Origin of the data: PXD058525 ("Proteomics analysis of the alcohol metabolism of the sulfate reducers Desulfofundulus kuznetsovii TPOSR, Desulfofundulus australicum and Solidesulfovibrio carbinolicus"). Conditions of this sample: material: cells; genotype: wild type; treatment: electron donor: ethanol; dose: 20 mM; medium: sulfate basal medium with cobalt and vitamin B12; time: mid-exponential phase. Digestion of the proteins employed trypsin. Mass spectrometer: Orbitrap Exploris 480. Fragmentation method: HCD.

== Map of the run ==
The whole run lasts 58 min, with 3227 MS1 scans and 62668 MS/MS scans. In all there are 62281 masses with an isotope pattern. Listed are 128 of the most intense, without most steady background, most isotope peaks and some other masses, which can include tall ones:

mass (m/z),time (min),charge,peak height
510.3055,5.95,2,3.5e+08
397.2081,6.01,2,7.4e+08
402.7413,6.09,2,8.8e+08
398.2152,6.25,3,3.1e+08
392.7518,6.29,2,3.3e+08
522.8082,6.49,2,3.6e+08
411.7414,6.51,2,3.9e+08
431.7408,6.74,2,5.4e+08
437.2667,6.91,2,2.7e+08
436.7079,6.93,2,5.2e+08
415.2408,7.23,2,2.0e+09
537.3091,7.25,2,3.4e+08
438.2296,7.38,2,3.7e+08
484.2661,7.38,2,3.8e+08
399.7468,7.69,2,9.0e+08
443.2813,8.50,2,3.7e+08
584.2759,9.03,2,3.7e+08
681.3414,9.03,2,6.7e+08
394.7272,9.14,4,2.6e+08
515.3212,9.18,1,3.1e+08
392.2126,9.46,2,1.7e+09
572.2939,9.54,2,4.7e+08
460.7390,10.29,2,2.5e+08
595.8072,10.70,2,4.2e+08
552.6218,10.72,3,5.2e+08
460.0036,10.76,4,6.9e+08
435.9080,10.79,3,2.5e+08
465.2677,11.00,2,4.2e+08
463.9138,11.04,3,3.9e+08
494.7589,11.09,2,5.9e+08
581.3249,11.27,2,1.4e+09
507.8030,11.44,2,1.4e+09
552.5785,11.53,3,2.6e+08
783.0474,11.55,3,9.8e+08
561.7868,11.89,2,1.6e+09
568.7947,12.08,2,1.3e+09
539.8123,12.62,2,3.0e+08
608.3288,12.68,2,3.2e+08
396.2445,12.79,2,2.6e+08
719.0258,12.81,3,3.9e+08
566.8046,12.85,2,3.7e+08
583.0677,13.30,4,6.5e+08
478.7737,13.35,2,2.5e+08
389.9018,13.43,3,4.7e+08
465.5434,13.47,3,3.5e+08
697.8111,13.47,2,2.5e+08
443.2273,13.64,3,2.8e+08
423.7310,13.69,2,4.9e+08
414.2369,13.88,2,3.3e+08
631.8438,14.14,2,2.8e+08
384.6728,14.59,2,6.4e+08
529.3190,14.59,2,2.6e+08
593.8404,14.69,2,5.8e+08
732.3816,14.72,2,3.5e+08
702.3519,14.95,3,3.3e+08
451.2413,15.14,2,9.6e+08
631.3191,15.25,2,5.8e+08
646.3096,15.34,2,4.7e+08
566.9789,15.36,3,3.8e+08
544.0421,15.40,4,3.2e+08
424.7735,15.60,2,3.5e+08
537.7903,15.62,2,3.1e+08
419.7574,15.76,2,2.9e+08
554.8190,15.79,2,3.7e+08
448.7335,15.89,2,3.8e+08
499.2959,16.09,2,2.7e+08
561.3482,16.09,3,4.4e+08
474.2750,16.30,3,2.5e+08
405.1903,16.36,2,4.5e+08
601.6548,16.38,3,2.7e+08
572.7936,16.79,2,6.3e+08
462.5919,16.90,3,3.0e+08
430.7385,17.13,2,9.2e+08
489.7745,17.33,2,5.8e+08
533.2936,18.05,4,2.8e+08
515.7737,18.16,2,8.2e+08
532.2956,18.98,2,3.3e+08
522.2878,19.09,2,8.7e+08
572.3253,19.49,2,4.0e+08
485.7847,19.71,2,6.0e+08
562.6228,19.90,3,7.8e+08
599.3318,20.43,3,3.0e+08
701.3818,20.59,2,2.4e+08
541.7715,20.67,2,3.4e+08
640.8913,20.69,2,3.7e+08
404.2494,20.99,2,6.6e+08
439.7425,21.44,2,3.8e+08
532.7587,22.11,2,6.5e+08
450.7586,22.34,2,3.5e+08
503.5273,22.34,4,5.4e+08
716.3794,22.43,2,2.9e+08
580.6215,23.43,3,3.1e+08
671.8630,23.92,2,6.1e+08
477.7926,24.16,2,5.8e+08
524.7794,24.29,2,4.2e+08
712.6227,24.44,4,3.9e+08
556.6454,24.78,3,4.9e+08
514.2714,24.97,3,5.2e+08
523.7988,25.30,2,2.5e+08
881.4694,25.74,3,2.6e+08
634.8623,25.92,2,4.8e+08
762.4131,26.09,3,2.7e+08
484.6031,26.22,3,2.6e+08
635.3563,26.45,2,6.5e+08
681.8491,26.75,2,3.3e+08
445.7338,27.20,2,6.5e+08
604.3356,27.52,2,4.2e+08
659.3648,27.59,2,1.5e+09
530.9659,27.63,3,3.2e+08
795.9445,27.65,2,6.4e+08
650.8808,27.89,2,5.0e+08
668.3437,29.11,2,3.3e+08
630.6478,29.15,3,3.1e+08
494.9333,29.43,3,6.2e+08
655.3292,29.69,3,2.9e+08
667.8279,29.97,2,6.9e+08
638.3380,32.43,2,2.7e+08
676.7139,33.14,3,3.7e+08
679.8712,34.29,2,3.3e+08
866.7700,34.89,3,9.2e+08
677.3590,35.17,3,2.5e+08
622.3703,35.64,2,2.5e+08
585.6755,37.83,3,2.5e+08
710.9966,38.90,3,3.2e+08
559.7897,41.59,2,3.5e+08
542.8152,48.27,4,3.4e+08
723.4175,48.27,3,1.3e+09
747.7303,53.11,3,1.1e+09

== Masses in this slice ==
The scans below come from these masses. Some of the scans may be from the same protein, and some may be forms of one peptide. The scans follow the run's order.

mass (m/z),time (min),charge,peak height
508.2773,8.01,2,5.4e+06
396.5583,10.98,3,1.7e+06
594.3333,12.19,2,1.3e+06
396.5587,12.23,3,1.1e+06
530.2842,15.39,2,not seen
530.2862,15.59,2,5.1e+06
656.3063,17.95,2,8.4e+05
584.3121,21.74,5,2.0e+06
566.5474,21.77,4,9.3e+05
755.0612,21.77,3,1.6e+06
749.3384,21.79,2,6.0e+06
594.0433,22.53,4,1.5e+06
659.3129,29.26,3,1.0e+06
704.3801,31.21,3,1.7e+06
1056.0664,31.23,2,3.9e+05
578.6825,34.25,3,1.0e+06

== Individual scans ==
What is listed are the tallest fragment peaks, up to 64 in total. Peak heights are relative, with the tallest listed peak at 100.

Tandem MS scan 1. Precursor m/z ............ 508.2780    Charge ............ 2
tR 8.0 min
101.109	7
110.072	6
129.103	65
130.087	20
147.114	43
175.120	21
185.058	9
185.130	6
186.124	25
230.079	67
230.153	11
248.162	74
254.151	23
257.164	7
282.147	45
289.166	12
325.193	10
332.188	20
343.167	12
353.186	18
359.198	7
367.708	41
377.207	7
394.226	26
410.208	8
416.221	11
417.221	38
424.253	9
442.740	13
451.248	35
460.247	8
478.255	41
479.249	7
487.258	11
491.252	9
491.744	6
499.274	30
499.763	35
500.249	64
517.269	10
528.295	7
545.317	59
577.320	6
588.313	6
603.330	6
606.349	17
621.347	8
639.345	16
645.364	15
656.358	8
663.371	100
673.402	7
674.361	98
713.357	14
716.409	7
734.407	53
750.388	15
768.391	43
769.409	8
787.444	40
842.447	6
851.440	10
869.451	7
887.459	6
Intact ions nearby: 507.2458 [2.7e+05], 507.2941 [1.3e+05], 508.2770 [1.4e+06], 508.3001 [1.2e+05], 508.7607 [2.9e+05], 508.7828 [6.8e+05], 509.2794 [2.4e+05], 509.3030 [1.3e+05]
Match: [Gln->pyro-Glu]-QGLAGKTETK
Confidence: high, 99%
Other candidates: n/a
From: ABC transporter substrate-binding protein (C3Y92_12430, A0A4P6HMP0, Solidesulfovibrio carbinolicus)
Peak annotations: 663.371 (y6), 248.162 (y2), 129.103 (y1-H2O), 734.407 (y7), 282.147 (b3), 147.114 (y1), 768.391 (b8), 367.708 (y7++), 478.255 (y4), 499.763 (precursor-NH3++), 499.274 (precursor-H2O++), 186.124 (internal GK), 254.151 (a3), 130.087 (y1-NH3), 332.188 (y6++), 353.186 (b4), 606.349 (y5), 639.345 (b7), 750.388 (b8-H2O), 645.364 (y6-H2O), 230.153 (y2-H2O), 851.440 (b9-H2O), 424.253 (y8++), 460.247 (y4-H2O), 410.208 (b5), 621.347 (b7-H2O), 869.451 (b9), 359.198 (y3-H2O), 101.109 (immonium K), 377.207 (y3), 716.409 (y7-H2O), 257.164 (internal AGK), 185.130 (internal LA)

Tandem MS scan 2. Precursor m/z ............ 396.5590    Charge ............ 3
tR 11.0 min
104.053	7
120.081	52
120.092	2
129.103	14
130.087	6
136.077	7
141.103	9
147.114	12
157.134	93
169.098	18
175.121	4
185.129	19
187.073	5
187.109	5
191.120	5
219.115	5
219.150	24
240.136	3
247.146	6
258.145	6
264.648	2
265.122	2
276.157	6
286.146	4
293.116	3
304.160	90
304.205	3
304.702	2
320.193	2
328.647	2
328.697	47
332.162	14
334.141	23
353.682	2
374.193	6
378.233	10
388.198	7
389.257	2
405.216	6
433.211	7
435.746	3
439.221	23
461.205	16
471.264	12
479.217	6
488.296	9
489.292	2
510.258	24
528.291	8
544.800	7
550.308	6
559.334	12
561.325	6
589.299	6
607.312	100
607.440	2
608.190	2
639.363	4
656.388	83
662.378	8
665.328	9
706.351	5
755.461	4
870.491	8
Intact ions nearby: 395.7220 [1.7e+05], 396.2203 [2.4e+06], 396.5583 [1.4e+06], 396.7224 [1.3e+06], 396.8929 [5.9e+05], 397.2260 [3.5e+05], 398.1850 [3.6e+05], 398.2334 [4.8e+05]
Match: VFADVPAGQRK
Confidence: high, 99%
Other candidates: n/a
From: ABC transporter substrate-binding protein (C3Y92_12430, A0A4P6HMP0, Solidesulfovibrio carbinolicus)
Peak annotations: 656.388 (y6), 120.081 (immonium F), 328.697 (y6++), 219.150 (a2), 334.141 (internal FAD), 129.103 (y1-H2O), 471.264 (y9++), 147.114 (y1), 559.334 (y5), 378.233 (y7++), 488.296 (y4), 870.491 (y8), 433.211 (b4), 544.800 (y10++), 130.087 (y1-NH3), 405.216 (a4), 247.146 (b2), 755.461 (y7), 639.363 (y6-NH3), 435.746 (y8++)

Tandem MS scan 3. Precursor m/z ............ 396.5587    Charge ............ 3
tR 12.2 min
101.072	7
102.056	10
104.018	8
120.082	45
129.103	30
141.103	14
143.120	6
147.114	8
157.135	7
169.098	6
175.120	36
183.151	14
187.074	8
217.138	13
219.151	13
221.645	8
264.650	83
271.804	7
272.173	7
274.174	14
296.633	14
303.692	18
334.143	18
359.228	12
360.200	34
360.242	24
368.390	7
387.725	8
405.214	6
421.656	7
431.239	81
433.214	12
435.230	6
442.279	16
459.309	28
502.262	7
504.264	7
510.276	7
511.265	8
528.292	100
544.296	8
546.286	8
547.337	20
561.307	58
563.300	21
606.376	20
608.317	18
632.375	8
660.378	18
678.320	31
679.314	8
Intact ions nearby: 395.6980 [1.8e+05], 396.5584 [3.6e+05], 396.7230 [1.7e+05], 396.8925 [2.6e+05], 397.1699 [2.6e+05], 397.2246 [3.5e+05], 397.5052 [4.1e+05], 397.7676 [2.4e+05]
Match: KVFADVPAGQR
Confidence: high, 99%
Other candidates: n/a
From: ABC transporter substrate-binding protein (C3Y92_12430, A0A4P6HMP0, Solidesulfovibrio carbinolicus)
Peak annotations: 528.292 (y5), 264.650 (y5++), 431.239 (y4), 561.307 (b5), 120.082 (immonium F), 175.120 (y1), 360.200 (y3), 660.378 (b6), 334.143 (internal FAD), 141.103 (internal PA-CO), 433.214 (internal VFAD), 511.265 (y5-NH3), 187.074 (internal AD), 101.072 (immonium Q), 169.098 (internal PA)

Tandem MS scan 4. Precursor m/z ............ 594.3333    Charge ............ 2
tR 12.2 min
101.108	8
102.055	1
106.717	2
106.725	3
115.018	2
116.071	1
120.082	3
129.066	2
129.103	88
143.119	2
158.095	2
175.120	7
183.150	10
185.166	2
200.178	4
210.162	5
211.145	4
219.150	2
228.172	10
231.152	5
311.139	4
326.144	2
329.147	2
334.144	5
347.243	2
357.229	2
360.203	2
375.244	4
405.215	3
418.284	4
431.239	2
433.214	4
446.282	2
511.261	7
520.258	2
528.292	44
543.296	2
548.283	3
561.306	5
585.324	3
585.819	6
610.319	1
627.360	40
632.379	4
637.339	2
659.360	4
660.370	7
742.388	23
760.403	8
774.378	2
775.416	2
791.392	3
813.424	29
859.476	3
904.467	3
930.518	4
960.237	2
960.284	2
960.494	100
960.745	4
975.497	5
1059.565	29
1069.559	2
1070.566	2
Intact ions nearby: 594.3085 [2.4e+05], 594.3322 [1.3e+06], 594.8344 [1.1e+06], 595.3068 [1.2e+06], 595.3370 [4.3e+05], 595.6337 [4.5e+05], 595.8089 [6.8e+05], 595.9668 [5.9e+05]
Same neutral mass as scan 3, at another charge and at about the same time. Recurring here: scan 3's b5, b6, y1, y3, y4 and y5.
Match: KVFADVPAGQR
Confidence: high, 99%
Other candidates: n/a
From: ABC transporter substrate-binding protein (C3Y92_12430, A0A4P6HMP0, Solidesulfovibrio carbinolicus)
Peak annotations: 960.494 (y9), 528.292 (y5), 627.360 (y6), 1059.565 (y10), 813.424 (y8), 742.388 (y7), 228.172 (b2), 101.108 (a1), 511.261 (y5-NH3), 660.370 (b6), 175.120 (y1), 585.819 (precursor-NH3++), 561.306 (b5), 334.144 (internal FAD), 210.162 (b2-H2O), 200.178 (a2), 211.145 (b2-NH3), 632.379 (a6), 375.244 (b3), 418.284 (a4), 433.214 (internal VFAD), 120.082 (immonium F), 585.324 (precursor-H2O++), 360.203 (y3), 446.282 (b4), 543.296 (b5-H2O), 158.095 (y1-NH3), 357.229 (b3-H2O), 129.066 (internal AG), 431.239 (y4), 347.243 (a3)

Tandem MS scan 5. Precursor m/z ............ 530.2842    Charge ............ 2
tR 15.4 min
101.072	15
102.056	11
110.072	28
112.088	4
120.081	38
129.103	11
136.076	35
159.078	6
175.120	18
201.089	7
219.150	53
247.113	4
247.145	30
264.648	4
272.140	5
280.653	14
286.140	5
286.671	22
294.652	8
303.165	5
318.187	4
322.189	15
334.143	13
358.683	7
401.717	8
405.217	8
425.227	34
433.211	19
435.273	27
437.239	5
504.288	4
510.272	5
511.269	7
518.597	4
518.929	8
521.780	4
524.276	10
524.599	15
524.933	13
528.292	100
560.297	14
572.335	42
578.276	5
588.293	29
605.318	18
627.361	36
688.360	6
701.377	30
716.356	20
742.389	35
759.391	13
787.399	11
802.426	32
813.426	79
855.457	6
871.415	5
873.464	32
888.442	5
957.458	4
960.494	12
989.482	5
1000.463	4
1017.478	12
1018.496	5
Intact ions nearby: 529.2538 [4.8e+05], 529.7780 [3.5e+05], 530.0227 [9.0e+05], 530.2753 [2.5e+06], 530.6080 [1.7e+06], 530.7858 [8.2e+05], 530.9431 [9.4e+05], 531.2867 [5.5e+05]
Against scan 4, this peptide measures about 128.10 Da lighter. Shared peaks include that scan's y1, y5, y6, y7, y8 and y9. Moved by the same mass: that scan's b3 to 247.145 (b2 here), b4 to 318.187 (b3 here), b5 to 433.211 (b4 here).
Match: VFADVPAGQR
Confidence: high, 99%
Other candidates: n/a
From: ABC transporter substrate-binding protein (C3Y92_12430, A0A4P6HMP0, Solidesulfovibrio carbinolicus)
Peak annotations: 528.292 (y5), 813.426 (y8), 219.150 (a2), 120.081 (immonium F), 627.361 (y6), 742.389 (y7), 247.145 (b2), 433.211 (b4), 175.120 (y1), 101.072 (immonium Q), 334.143 (internal FAD), 960.494 (y9), 405.217 (a4), 511.269 (y5-NH3), 286.140 (internal ADV), 264.648 (y5++), 318.187 (b3), 112.088 (immonium R-NH3)
Another precursor seems to contribute: RPGNYQATEHLFR (3+), giving 322.189 (y2), 425.227 (b4), 435.273 (y3), 572.335 (y4), 588.293 (b5), 701.377 (y5), 716.356 (b6), 802.426 (y6), 873.464 (y7), 888.442 (b8), 1017.478 (b9)

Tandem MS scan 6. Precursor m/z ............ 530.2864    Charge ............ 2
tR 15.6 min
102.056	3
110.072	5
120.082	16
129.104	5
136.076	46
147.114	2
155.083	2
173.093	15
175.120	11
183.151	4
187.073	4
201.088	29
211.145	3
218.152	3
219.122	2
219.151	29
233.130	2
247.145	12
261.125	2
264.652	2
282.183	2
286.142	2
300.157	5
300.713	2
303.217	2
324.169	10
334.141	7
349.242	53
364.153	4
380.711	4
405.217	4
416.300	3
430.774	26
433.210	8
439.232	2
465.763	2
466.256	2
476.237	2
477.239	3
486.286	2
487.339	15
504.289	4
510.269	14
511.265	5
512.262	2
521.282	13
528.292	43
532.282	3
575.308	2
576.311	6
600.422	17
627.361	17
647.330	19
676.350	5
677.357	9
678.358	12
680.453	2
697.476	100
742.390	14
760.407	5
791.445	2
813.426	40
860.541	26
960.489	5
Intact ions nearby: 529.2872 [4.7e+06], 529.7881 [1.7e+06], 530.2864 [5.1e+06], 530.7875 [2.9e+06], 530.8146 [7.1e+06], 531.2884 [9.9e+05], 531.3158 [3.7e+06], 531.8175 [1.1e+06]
The same precursor as scan 5 and at about the same time. The peaks in common include that scan's b4, y1, y5, y5++, y6, y7, y8 and y9.
Match: VFADVPAGQR
Confidence: high, 99%
Other candidates: n/a
From: ABC transporter substrate-binding protein (C3Y92_12430, A0A4P6HMP0, Solidesulfovibrio carbinolicus)
Peak annotations: 528.292 (y5), 813.426 (y8), 219.151 (a2), 627.361 (y6), 120.082 (immonium F), 742.390 (y7), 521.282 (precursor-H2O++), 247.145 (b2), 175.120 (y1), 433.210 (b4), 334.141 (internal FAD), 960.489 (y9), 511.265 (y5-NH3), 405.217 (a4), 532.282 (b5), 286.142 (internal ADV), 264.652 (y5++)
Another precursor seems to contribute: AEYPLAIKR (2+), giving 201.088 (b2), 303.217 (y2), 364.153 (b3), 416.300 (y3), 487.339 (y4), 600.422 (y5), 697.476 (y6), 860.541 (y7)

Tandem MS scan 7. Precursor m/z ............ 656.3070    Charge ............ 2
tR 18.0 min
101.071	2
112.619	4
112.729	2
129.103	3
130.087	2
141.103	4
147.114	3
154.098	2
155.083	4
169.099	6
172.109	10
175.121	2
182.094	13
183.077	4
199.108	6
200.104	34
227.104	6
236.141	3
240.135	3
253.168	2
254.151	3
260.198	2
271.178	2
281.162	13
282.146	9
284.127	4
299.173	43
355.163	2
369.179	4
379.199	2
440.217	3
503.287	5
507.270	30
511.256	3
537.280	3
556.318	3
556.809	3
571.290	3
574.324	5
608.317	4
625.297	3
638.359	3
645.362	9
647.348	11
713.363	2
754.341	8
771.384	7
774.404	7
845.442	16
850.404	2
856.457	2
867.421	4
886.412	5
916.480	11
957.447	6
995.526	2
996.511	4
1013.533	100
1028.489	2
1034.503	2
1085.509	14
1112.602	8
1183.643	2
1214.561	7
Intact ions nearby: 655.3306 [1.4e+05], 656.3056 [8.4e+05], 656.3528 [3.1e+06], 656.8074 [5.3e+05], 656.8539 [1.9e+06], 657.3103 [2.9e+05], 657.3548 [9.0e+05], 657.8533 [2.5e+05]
Match: PEGAADYAAGYAR
Confidence: high, 99%
Other candidates: n/a
From: ABC transporter substrate-binding protein (C3Y92_12430, A0A4P6HMP0, Solidesulfovibrio carbinolicus)
Peak annotations: 1085.509 (y11), 1214.561 (y12), 771.384 (y7), 227.104 (b2), 957.447 (y9), 199.108 (a2), 886.412 (y8), 608.317 (y6), 284.127 (b3), 537.280 (y5), 175.121 (y1), 1028.489 (y10), 355.163 (b4)

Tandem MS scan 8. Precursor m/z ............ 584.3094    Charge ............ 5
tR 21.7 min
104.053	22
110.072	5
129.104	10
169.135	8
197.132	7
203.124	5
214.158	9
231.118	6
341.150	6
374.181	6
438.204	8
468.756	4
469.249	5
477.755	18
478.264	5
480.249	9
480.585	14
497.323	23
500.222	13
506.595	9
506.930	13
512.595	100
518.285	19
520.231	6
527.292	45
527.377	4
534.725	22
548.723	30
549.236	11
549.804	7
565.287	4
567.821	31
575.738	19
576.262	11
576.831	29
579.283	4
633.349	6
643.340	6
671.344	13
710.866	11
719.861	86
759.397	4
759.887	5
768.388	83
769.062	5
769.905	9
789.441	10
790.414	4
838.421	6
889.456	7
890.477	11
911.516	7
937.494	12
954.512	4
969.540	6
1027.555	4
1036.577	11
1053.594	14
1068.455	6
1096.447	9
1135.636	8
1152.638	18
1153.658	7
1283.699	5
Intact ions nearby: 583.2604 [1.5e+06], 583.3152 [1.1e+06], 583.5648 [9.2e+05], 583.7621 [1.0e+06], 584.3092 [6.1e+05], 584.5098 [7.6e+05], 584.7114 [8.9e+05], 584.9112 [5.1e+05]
Match: QIAGERAEVVVMVPPGADAHTYEPKPR
Confidence: fairly high, 90%
Other candidates: n/a
From: ABC transporter substrate-binding protein (C3Y92_12430, A0A4P6HMP0, Solidesulfovibrio carbinolicus)
Peak annotations: 512.595 (y14+++), 719.861 (y13++), 768.388 (y14++), 527.292 (b10++), 567.821 (b11-H2O++), 576.831 (b11++), 497.323 (y4), 104.053 (immonium M), 518.285 (b10-H2O++), 1152.638 (b11), 477.755 (b9++), 1053.594 (b10), 480.585 (y13+++ isotope), 671.344 (y12++), 937.494 (b19-NH3++), 710.866 (y13-H2O++), 890.477 (y7), 789.441 (y6), 214.158 (a2), 480.249 (y13+++), 1135.636 (b11-NH3), 169.135 (internal VP-CO), 438.204 (internal PPGAD), 197.132 (internal VP), 633.349 (b12-H2O++), 341.150 (internal PGAD), 838.421 (b8-NH3), 231.118 (internal VM), 759.887 (y14-NH3++), 469.249 (b9-NH3++), 1283.699 (b12), 203.124 (internal VM-CO), 110.072 (immonium H), 954.512 (b9), 1027.555 (y8), 468.756 (b9-H2O++), 759.397 (y14-H2O++)

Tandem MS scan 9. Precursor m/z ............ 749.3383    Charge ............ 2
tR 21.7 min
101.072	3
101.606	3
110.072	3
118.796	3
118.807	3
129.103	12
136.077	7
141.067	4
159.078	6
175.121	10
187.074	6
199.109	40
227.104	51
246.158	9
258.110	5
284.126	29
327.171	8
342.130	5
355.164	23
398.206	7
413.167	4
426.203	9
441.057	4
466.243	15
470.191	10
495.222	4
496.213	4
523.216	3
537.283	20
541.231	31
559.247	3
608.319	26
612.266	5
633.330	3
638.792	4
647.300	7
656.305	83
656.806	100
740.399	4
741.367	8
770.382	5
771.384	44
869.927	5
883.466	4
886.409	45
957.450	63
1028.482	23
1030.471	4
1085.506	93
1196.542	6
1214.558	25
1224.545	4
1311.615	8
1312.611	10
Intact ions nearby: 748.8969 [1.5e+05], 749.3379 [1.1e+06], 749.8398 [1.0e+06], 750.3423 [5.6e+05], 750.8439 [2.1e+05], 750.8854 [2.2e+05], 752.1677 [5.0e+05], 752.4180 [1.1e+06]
Relative to scan 7, this peptide measures about 186.06 Da heavier. Shared peaks include scan 7's y5, y6, y7, y8, y9, y10, y11 and y12. Moved by the same mass: scan 7's b2 to 413.167 (b4 here), b3 to 470.191 (b5 here), b4 to 541.231 (b6 here).
Match: ADPEGAADYAAGYAR
Confidence: high, 99%
Other candidates: n/a
From: ABC transporter substrate-binding protein (C3Y92_12430, A0A4P6HMP0, Solidesulfovibrio carbinolicus)
Peak annotations: 656.806 (y13++ isotope), 1085.506 (y11), 656.305 (y13++), 957.450 (y9), 227.104 (internal PE), 886.409 (y8), 771.384 (y7), 199.109 (internal PE-CO), 541.231 (b6), 284.126 (b3), 608.319 (y6), 1214.558 (y12), 355.164 (internal PEGA), 1028.482 (y10), 537.283 (y5), 466.243 (y4), 470.191 (b5), 175.121 (y1), 1312.611 (y13 isotope), 426.203 (internal PEGAA), 246.158 (y2), 1311.615 (y13), 647.300 (y13-H2O++), 136.077 (immonium Y), 159.078 (a2), 1196.542 (y12-H2O), 187.074 (b2), 342.130 (internal DPE), 612.266 (b7), 258.110 (internal EGA), 413.167 (b4), 523.216 (b6-H2O)

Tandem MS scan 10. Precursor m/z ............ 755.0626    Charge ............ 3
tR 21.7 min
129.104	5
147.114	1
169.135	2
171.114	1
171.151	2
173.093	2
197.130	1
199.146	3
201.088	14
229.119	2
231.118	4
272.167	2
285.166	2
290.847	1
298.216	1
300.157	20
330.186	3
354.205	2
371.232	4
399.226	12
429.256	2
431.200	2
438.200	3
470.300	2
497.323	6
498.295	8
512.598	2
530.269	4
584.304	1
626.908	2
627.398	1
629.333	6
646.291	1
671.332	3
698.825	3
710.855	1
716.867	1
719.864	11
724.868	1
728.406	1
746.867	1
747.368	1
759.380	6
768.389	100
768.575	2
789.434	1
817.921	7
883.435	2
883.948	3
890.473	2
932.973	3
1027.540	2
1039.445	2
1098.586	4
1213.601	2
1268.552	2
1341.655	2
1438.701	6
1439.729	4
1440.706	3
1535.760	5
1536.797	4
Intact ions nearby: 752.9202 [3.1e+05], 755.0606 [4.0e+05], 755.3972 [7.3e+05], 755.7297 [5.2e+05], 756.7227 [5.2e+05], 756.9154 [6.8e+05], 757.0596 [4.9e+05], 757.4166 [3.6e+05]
Against scan 8, this peptide measures about 654.34 Da lighter. Recurring here: scan 8's y4, y6, y7, y8, y12++, y13++ and y14++. Shifted by that mass: scan 8's b11 to 498.295 (b5 here).
Match: AEVVVMVPPGADAHTYEPKPR
Confidence: high, 99%
Other candidates: n/a
From: ABC transporter substrate-binding protein (C3Y92_12430, A0A4P6HMP0, Solidesulfovibrio carbinolicus)
Peak annotations: 768.389 (y14++), 300.157 (b3), 201.088 (b2), 399.226 (b4), 719.864 (y13++), 498.295 (b5), 817.921 (y15++), 629.333 (b6), 759.380 (y14-H2O++), 1438.701 (y13), 497.323 (y4), 1535.760 (y14), 371.232 (a4), 1098.586 (y9), 231.118 (internal VM), 330.186 (internal VVM), 932.973 (y17++), 199.146 (internal VV), 671.332 (y12++), 438.200 (internal PPGAD), 1027.540 (y8), 429.256 (internal VVVM), 883.435 (y16++), 169.135 (internal VP-CO), 173.093 (a2), 890.473 (y7), 171.151 (internal VV-CO), 1213.601 (y10), 272.167 (y2), 470.300 (a5), 1341.655 (y12), 229.119 (internal EV), 298.216 (internal VVV), 710.855 (y13-H2O++), 789.434 (y6), 197.130 (internal VP), 728.406 (b7)

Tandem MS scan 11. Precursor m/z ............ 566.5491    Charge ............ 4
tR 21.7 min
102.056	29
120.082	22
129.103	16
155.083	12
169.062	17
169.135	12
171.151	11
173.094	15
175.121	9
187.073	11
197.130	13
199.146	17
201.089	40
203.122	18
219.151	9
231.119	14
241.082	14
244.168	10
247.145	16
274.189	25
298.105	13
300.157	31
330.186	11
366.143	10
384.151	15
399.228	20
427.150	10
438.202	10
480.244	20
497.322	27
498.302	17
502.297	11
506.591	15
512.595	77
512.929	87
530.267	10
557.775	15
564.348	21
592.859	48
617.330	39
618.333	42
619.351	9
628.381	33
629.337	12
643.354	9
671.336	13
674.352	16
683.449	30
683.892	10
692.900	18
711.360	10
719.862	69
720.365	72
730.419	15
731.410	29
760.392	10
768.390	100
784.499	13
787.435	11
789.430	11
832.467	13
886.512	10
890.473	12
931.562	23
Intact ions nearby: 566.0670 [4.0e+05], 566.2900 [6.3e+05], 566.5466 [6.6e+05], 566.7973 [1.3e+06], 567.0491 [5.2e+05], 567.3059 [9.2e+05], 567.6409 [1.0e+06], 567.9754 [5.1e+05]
Same neutral mass as scan 10, in a different charge state and at about the same time. Recurring here: that scan's b4, b6, y4, y6, y7, y12++, y13++ and y14++.
Match: AEVVVMVPPGADAHTYEPKPR
Confidence: high, 99%
Other candidates: n/a
From: ABC transporter substrate-binding protein (C3Y92_12430, A0A4P6HMP0, Solidesulfovibrio carbinolicus)
Peak annotations: 768.390 (y14++), 512.929 (y14+++ isotope), 512.595 (y14+++), 720.365 (y13++ isotope), 719.862 (y13++), 201.089 (b2), 300.157 (b3), 102.056 (immonium E), 497.322 (y4), 480.244 (y13+++), 399.228 (b4), 173.094 (a2), 671.336 (y12++), 629.337 (b6), 890.473 (y7), 330.186 (internal VVM), 789.430 (y6), 438.202 (internal PPGAD), 175.121 (y1)

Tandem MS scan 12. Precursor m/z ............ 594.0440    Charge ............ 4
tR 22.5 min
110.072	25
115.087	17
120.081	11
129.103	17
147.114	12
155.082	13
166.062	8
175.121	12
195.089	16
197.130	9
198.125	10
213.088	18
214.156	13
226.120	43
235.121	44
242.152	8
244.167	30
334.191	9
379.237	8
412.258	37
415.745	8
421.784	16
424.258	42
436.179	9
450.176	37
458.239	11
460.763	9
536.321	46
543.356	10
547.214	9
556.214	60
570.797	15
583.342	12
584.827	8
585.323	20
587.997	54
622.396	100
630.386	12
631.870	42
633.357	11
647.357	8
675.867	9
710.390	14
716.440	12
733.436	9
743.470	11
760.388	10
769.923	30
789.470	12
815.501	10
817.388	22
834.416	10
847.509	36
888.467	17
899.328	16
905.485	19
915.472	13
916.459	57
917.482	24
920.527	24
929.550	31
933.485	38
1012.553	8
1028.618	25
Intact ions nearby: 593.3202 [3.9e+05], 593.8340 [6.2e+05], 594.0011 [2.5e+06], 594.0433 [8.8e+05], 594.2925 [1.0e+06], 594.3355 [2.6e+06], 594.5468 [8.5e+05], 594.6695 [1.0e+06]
Match: GHEHHDGEPDPHVWLSPSLVK
Confidence: high, 99%
Other candidates: n/a
From: ABC transporter substrate-binding protein (C3Y92_12430, A0A4P6HMP0, Solidesulfovibrio carbinolicus)
Peak annotations: 556.214 (b10++), 631.870 (y11++), 450.176 (b8++), 929.550 (y8), 1028.618 (y9), 110.072 (immonium H), 129.103 (y1-H2O), 195.089 (b2), 583.342 (y10++), 630.386 (y6), 147.114 (y1), 743.470 (y7), 633.357 (internal PHVWL), 543.356 (y5), 334.191 (internal PHV), 547.214 (b10-H2O++)
Another precursor seems to contribute: QLTDRYGVPQPLPAPK (3+), giving 242.152 (b2), 244.167 (y2), 412.258 (y4), 622.396 (y6), 834.416 (b7), 847.509 (y8), 933.485 (b8)

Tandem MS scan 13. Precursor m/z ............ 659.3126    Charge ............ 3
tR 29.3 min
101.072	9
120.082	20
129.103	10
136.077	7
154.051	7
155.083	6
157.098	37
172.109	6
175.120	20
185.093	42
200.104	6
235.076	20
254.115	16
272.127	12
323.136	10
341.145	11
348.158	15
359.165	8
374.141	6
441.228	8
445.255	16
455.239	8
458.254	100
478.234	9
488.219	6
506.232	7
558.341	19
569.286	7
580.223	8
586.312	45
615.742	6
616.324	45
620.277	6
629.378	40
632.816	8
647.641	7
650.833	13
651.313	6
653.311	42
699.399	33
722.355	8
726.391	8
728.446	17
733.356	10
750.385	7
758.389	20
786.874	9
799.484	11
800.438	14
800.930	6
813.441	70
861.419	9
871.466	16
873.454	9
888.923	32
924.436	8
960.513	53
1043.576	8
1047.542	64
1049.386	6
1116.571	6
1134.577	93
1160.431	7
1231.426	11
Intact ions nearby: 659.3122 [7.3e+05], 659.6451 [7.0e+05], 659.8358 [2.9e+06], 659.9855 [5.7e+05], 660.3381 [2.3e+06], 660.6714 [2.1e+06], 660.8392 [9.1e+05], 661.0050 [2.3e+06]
Match: QAGFESYDEQAVALAAQR + a sodium ion in place of a proton (+21.982 Da) (site open)
Confidence: fairly high, 90%
Other candidates: n/a
From: Phosphoenolpyruvate synthase (C3Y92_12885, A0A4P6HLI7, Solidesulfovibrio carbinolicus)
Peak annotations: 653.311 (precursor-H2O+++), 629.378 (y6), 888.923 (y16++), 175.120 (y1), 120.082 (immonium F), 558.341 (y5), 728.446 (y7), 445.255 (y4), 799.484 (y8), 101.072 (a1), 786.874 (y14++), 924.436 (y17++), 722.355 (y13++), 136.077 (immonium Y), 1160.431 (b10-NH3), 200.104 (b2), 172.109 (a2), 1049.386 (b9), 620.277 (b6)

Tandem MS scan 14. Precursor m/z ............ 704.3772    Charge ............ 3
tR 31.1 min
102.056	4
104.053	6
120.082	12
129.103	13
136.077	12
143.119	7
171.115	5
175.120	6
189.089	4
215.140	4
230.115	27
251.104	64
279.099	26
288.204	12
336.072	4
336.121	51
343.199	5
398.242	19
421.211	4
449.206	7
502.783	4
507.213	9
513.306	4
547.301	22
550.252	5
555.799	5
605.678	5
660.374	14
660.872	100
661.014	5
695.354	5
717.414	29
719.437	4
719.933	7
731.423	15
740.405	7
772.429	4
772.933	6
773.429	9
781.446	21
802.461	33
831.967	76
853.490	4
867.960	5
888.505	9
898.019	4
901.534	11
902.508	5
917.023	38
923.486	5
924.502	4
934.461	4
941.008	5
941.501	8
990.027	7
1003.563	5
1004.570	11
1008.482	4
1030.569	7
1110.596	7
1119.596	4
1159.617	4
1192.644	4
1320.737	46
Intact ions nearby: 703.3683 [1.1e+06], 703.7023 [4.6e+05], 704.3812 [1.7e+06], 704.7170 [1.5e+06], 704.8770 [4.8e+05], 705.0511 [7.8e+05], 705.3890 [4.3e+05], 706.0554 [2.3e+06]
Match: DYGLTQIPIEQLGREPGPK
Confidence: high, 99%
Other candidates: n/a
From: ABC transporter substrate-binding protein (C3Y92_12430, A0A4P6HMP0, Solidesulfovibrio carbinolicus)
Peak annotations: 660.872 (y12++), 831.967 (y15++), 251.104 (a2), 336.121 (b3), 1320.737 (y12), 917.023 (y17++), 717.414 (y13++), 230.115 (internal TQ), 279.099 (b2), 781.446 (y14++), 398.242 (y4), 129.103 (y1-H2O), 136.077 (immonium Y), 888.505 (y16++), 773.429 (y14-NH3++ isotope), 143.119 (internal GL-CO), 449.206 (b4), 740.405 (y7), 1110.596 (y10), 772.933 (y14-NH3++), 343.199 (internal LTQ), 550.252 (b5), 171.115 (internal GL), 555.799 (y10++), 421.211 (a4), 853.490 (y8), 215.140 (internal LT), 102.056 (immonium E)
Another precursor seems to contribute: FTEEVAALPGFAR (2+), giving 175.120 (y1), 507.213 (b4), 547.301 (y5), 731.423 (y7), 802.461 (y8), 901.534 (y9), 1030.569 (y10), 1159.617 (y11)

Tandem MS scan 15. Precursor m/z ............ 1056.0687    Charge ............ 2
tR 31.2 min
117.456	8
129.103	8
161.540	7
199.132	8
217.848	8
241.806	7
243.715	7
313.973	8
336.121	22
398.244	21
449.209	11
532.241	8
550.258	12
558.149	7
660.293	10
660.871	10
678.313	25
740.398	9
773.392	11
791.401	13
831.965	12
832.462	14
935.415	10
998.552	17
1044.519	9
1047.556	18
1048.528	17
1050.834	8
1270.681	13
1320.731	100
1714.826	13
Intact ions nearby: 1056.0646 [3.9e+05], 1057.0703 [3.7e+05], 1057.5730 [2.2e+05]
Same neutral mass as scan 14, in a different charge state and at about the same time. Shared peaks include that scan's b3, b4, b5, y4, y7, y12, y12++ and y15++.
Match: DYGLTQIPIEQLGREPGPK
Confidence: fairly high, 90%
Other candidates: n/a
From: ABC transporter substrate-binding protein (C3Y92_12430, A0A4P6HMP0, Solidesulfovibrio carbinolicus)
Peak annotations: 1320.731 (y12), 678.313 (b6), 336.121 (b3), 398.244 (y4), 1047.556 (precursor-NH3++), 998.552 (y18++), 832.462 (y15++ isotope), 791.401 (b7), 831.965 (y15++), 550.258 (b5), 449.209 (b4), 773.392 (b7-H2O), 660.871 (y12++), 660.293 (b6-H2O), 740.398 (y7), 129.103 (y1-H2O), 532.241 (b5-H2O)

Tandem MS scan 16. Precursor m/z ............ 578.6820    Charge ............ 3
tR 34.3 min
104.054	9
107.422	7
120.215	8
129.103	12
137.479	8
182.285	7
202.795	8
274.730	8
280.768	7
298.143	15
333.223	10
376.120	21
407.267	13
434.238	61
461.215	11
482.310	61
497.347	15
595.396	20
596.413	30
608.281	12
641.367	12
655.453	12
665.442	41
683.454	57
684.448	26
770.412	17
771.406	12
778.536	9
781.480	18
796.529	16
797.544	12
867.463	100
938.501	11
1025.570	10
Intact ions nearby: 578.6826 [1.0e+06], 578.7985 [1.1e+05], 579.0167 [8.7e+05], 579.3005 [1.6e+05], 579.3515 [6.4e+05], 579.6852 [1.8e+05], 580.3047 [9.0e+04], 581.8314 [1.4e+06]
Match: KILAAVSIAPEAYFLK
Confidence: high, 99%
Other candidates: n/a
From: ABC transporter substrate-binding protein (C3Y92_12430, A0A4P6HMP0, Solidesulfovibrio carbinolicus)
Peak annotations: 867.463 (y7), 434.238 (y7++), 683.454 (b7), 665.442 (b7-H2O), 596.413 (b6), 770.412 (y6), 796.529 (b8), 298.143 (internal APE), 497.347 (b5), 407.267 (y3), 655.453 (a7), 129.103 (y1-H2O), 641.367 (y5), 938.501 (y8), 333.223 (b7-H2O++)

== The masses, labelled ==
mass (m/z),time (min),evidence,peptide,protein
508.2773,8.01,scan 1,[Gln->pyro-Glu]-QGLAGKTETK,ABC transporter substrate-binding protein (A0A4P6HMP0)
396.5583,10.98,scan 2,VFADVPAGQRK,ABC transporter substrate-binding protein (A0A4P6HMP0)
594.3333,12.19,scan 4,KVFADVPAGQR,ABC transporter substrate-binding protein (A0A4P6HMP0)
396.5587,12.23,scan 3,KVFADVPAGQR,ABC transporter substrate-binding protein (A0A4P6HMP0)
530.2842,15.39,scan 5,VFADVPAGQR,ABC transporter substrate-binding protein (A0A4P6HMP0)
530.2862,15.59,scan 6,VFADVPAGQR,ABC transporter substrate-binding protein (A0A4P6HMP0)
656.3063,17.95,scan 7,PEGAADYAAGYAR,ABC transporter substrate-binding protein (A0A4P6HMP0)
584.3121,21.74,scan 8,QIAGERAEVVVMVPPGADAHTYEPKPR,ABC transporter substrate-binding protein (A0A4P6HMP0)
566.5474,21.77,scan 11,AEVVVMVPPGADAHTYEPKPR,ABC transporter substrate-binding protein (A0A4P6HMP0)
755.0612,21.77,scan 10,AEVVVMVPPGADAHTYEPKPR,ABC transporter substrate-binding protein (A0A4P6HMP0)
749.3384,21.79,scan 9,ADPEGAADYAAGYAR,ABC transporter substrate-binding protein (A0A4P6HMP0)
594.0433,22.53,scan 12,GHEHHDGEPDPHVWLSPSLVK,ABC transporter substrate-binding protein (A0A4P6HMP0)
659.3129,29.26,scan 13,QAGFESYDEQAVALAAQR + a sodium ion in place of a proton (+21.982 Da) (site open),Phosphoenolpyruvate synthase (A0A4P6HLI7)
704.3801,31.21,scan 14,DYGLTQIPIEQLGREPGPK,ABC transporter substrate-binding protein (A0A4P6HMP0)
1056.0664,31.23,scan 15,DYGLTQIPIEQLGREPGPK,ABC transporter substrate-binding protein (A0A4P6HMP0)
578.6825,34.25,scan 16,KILAAVSIAPEAYFLK,ABC transporter substrate-binding protein (A0A4P6HMP0)

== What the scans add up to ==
- Scans 1, 2, 3, 4, 5, 6, 7, 8, 9, 10, 11, 12, 14, 15 and 16: 11 peptides of ABC transporter substrate-binding protein (C3Y92_12430, A0A4P6HMP0, Solidesulfovibrio carbinolicus). These scans cover residues 23-65, 138-158, 171-185, 199-210, 224-242 and 304-313 of its 313 residues.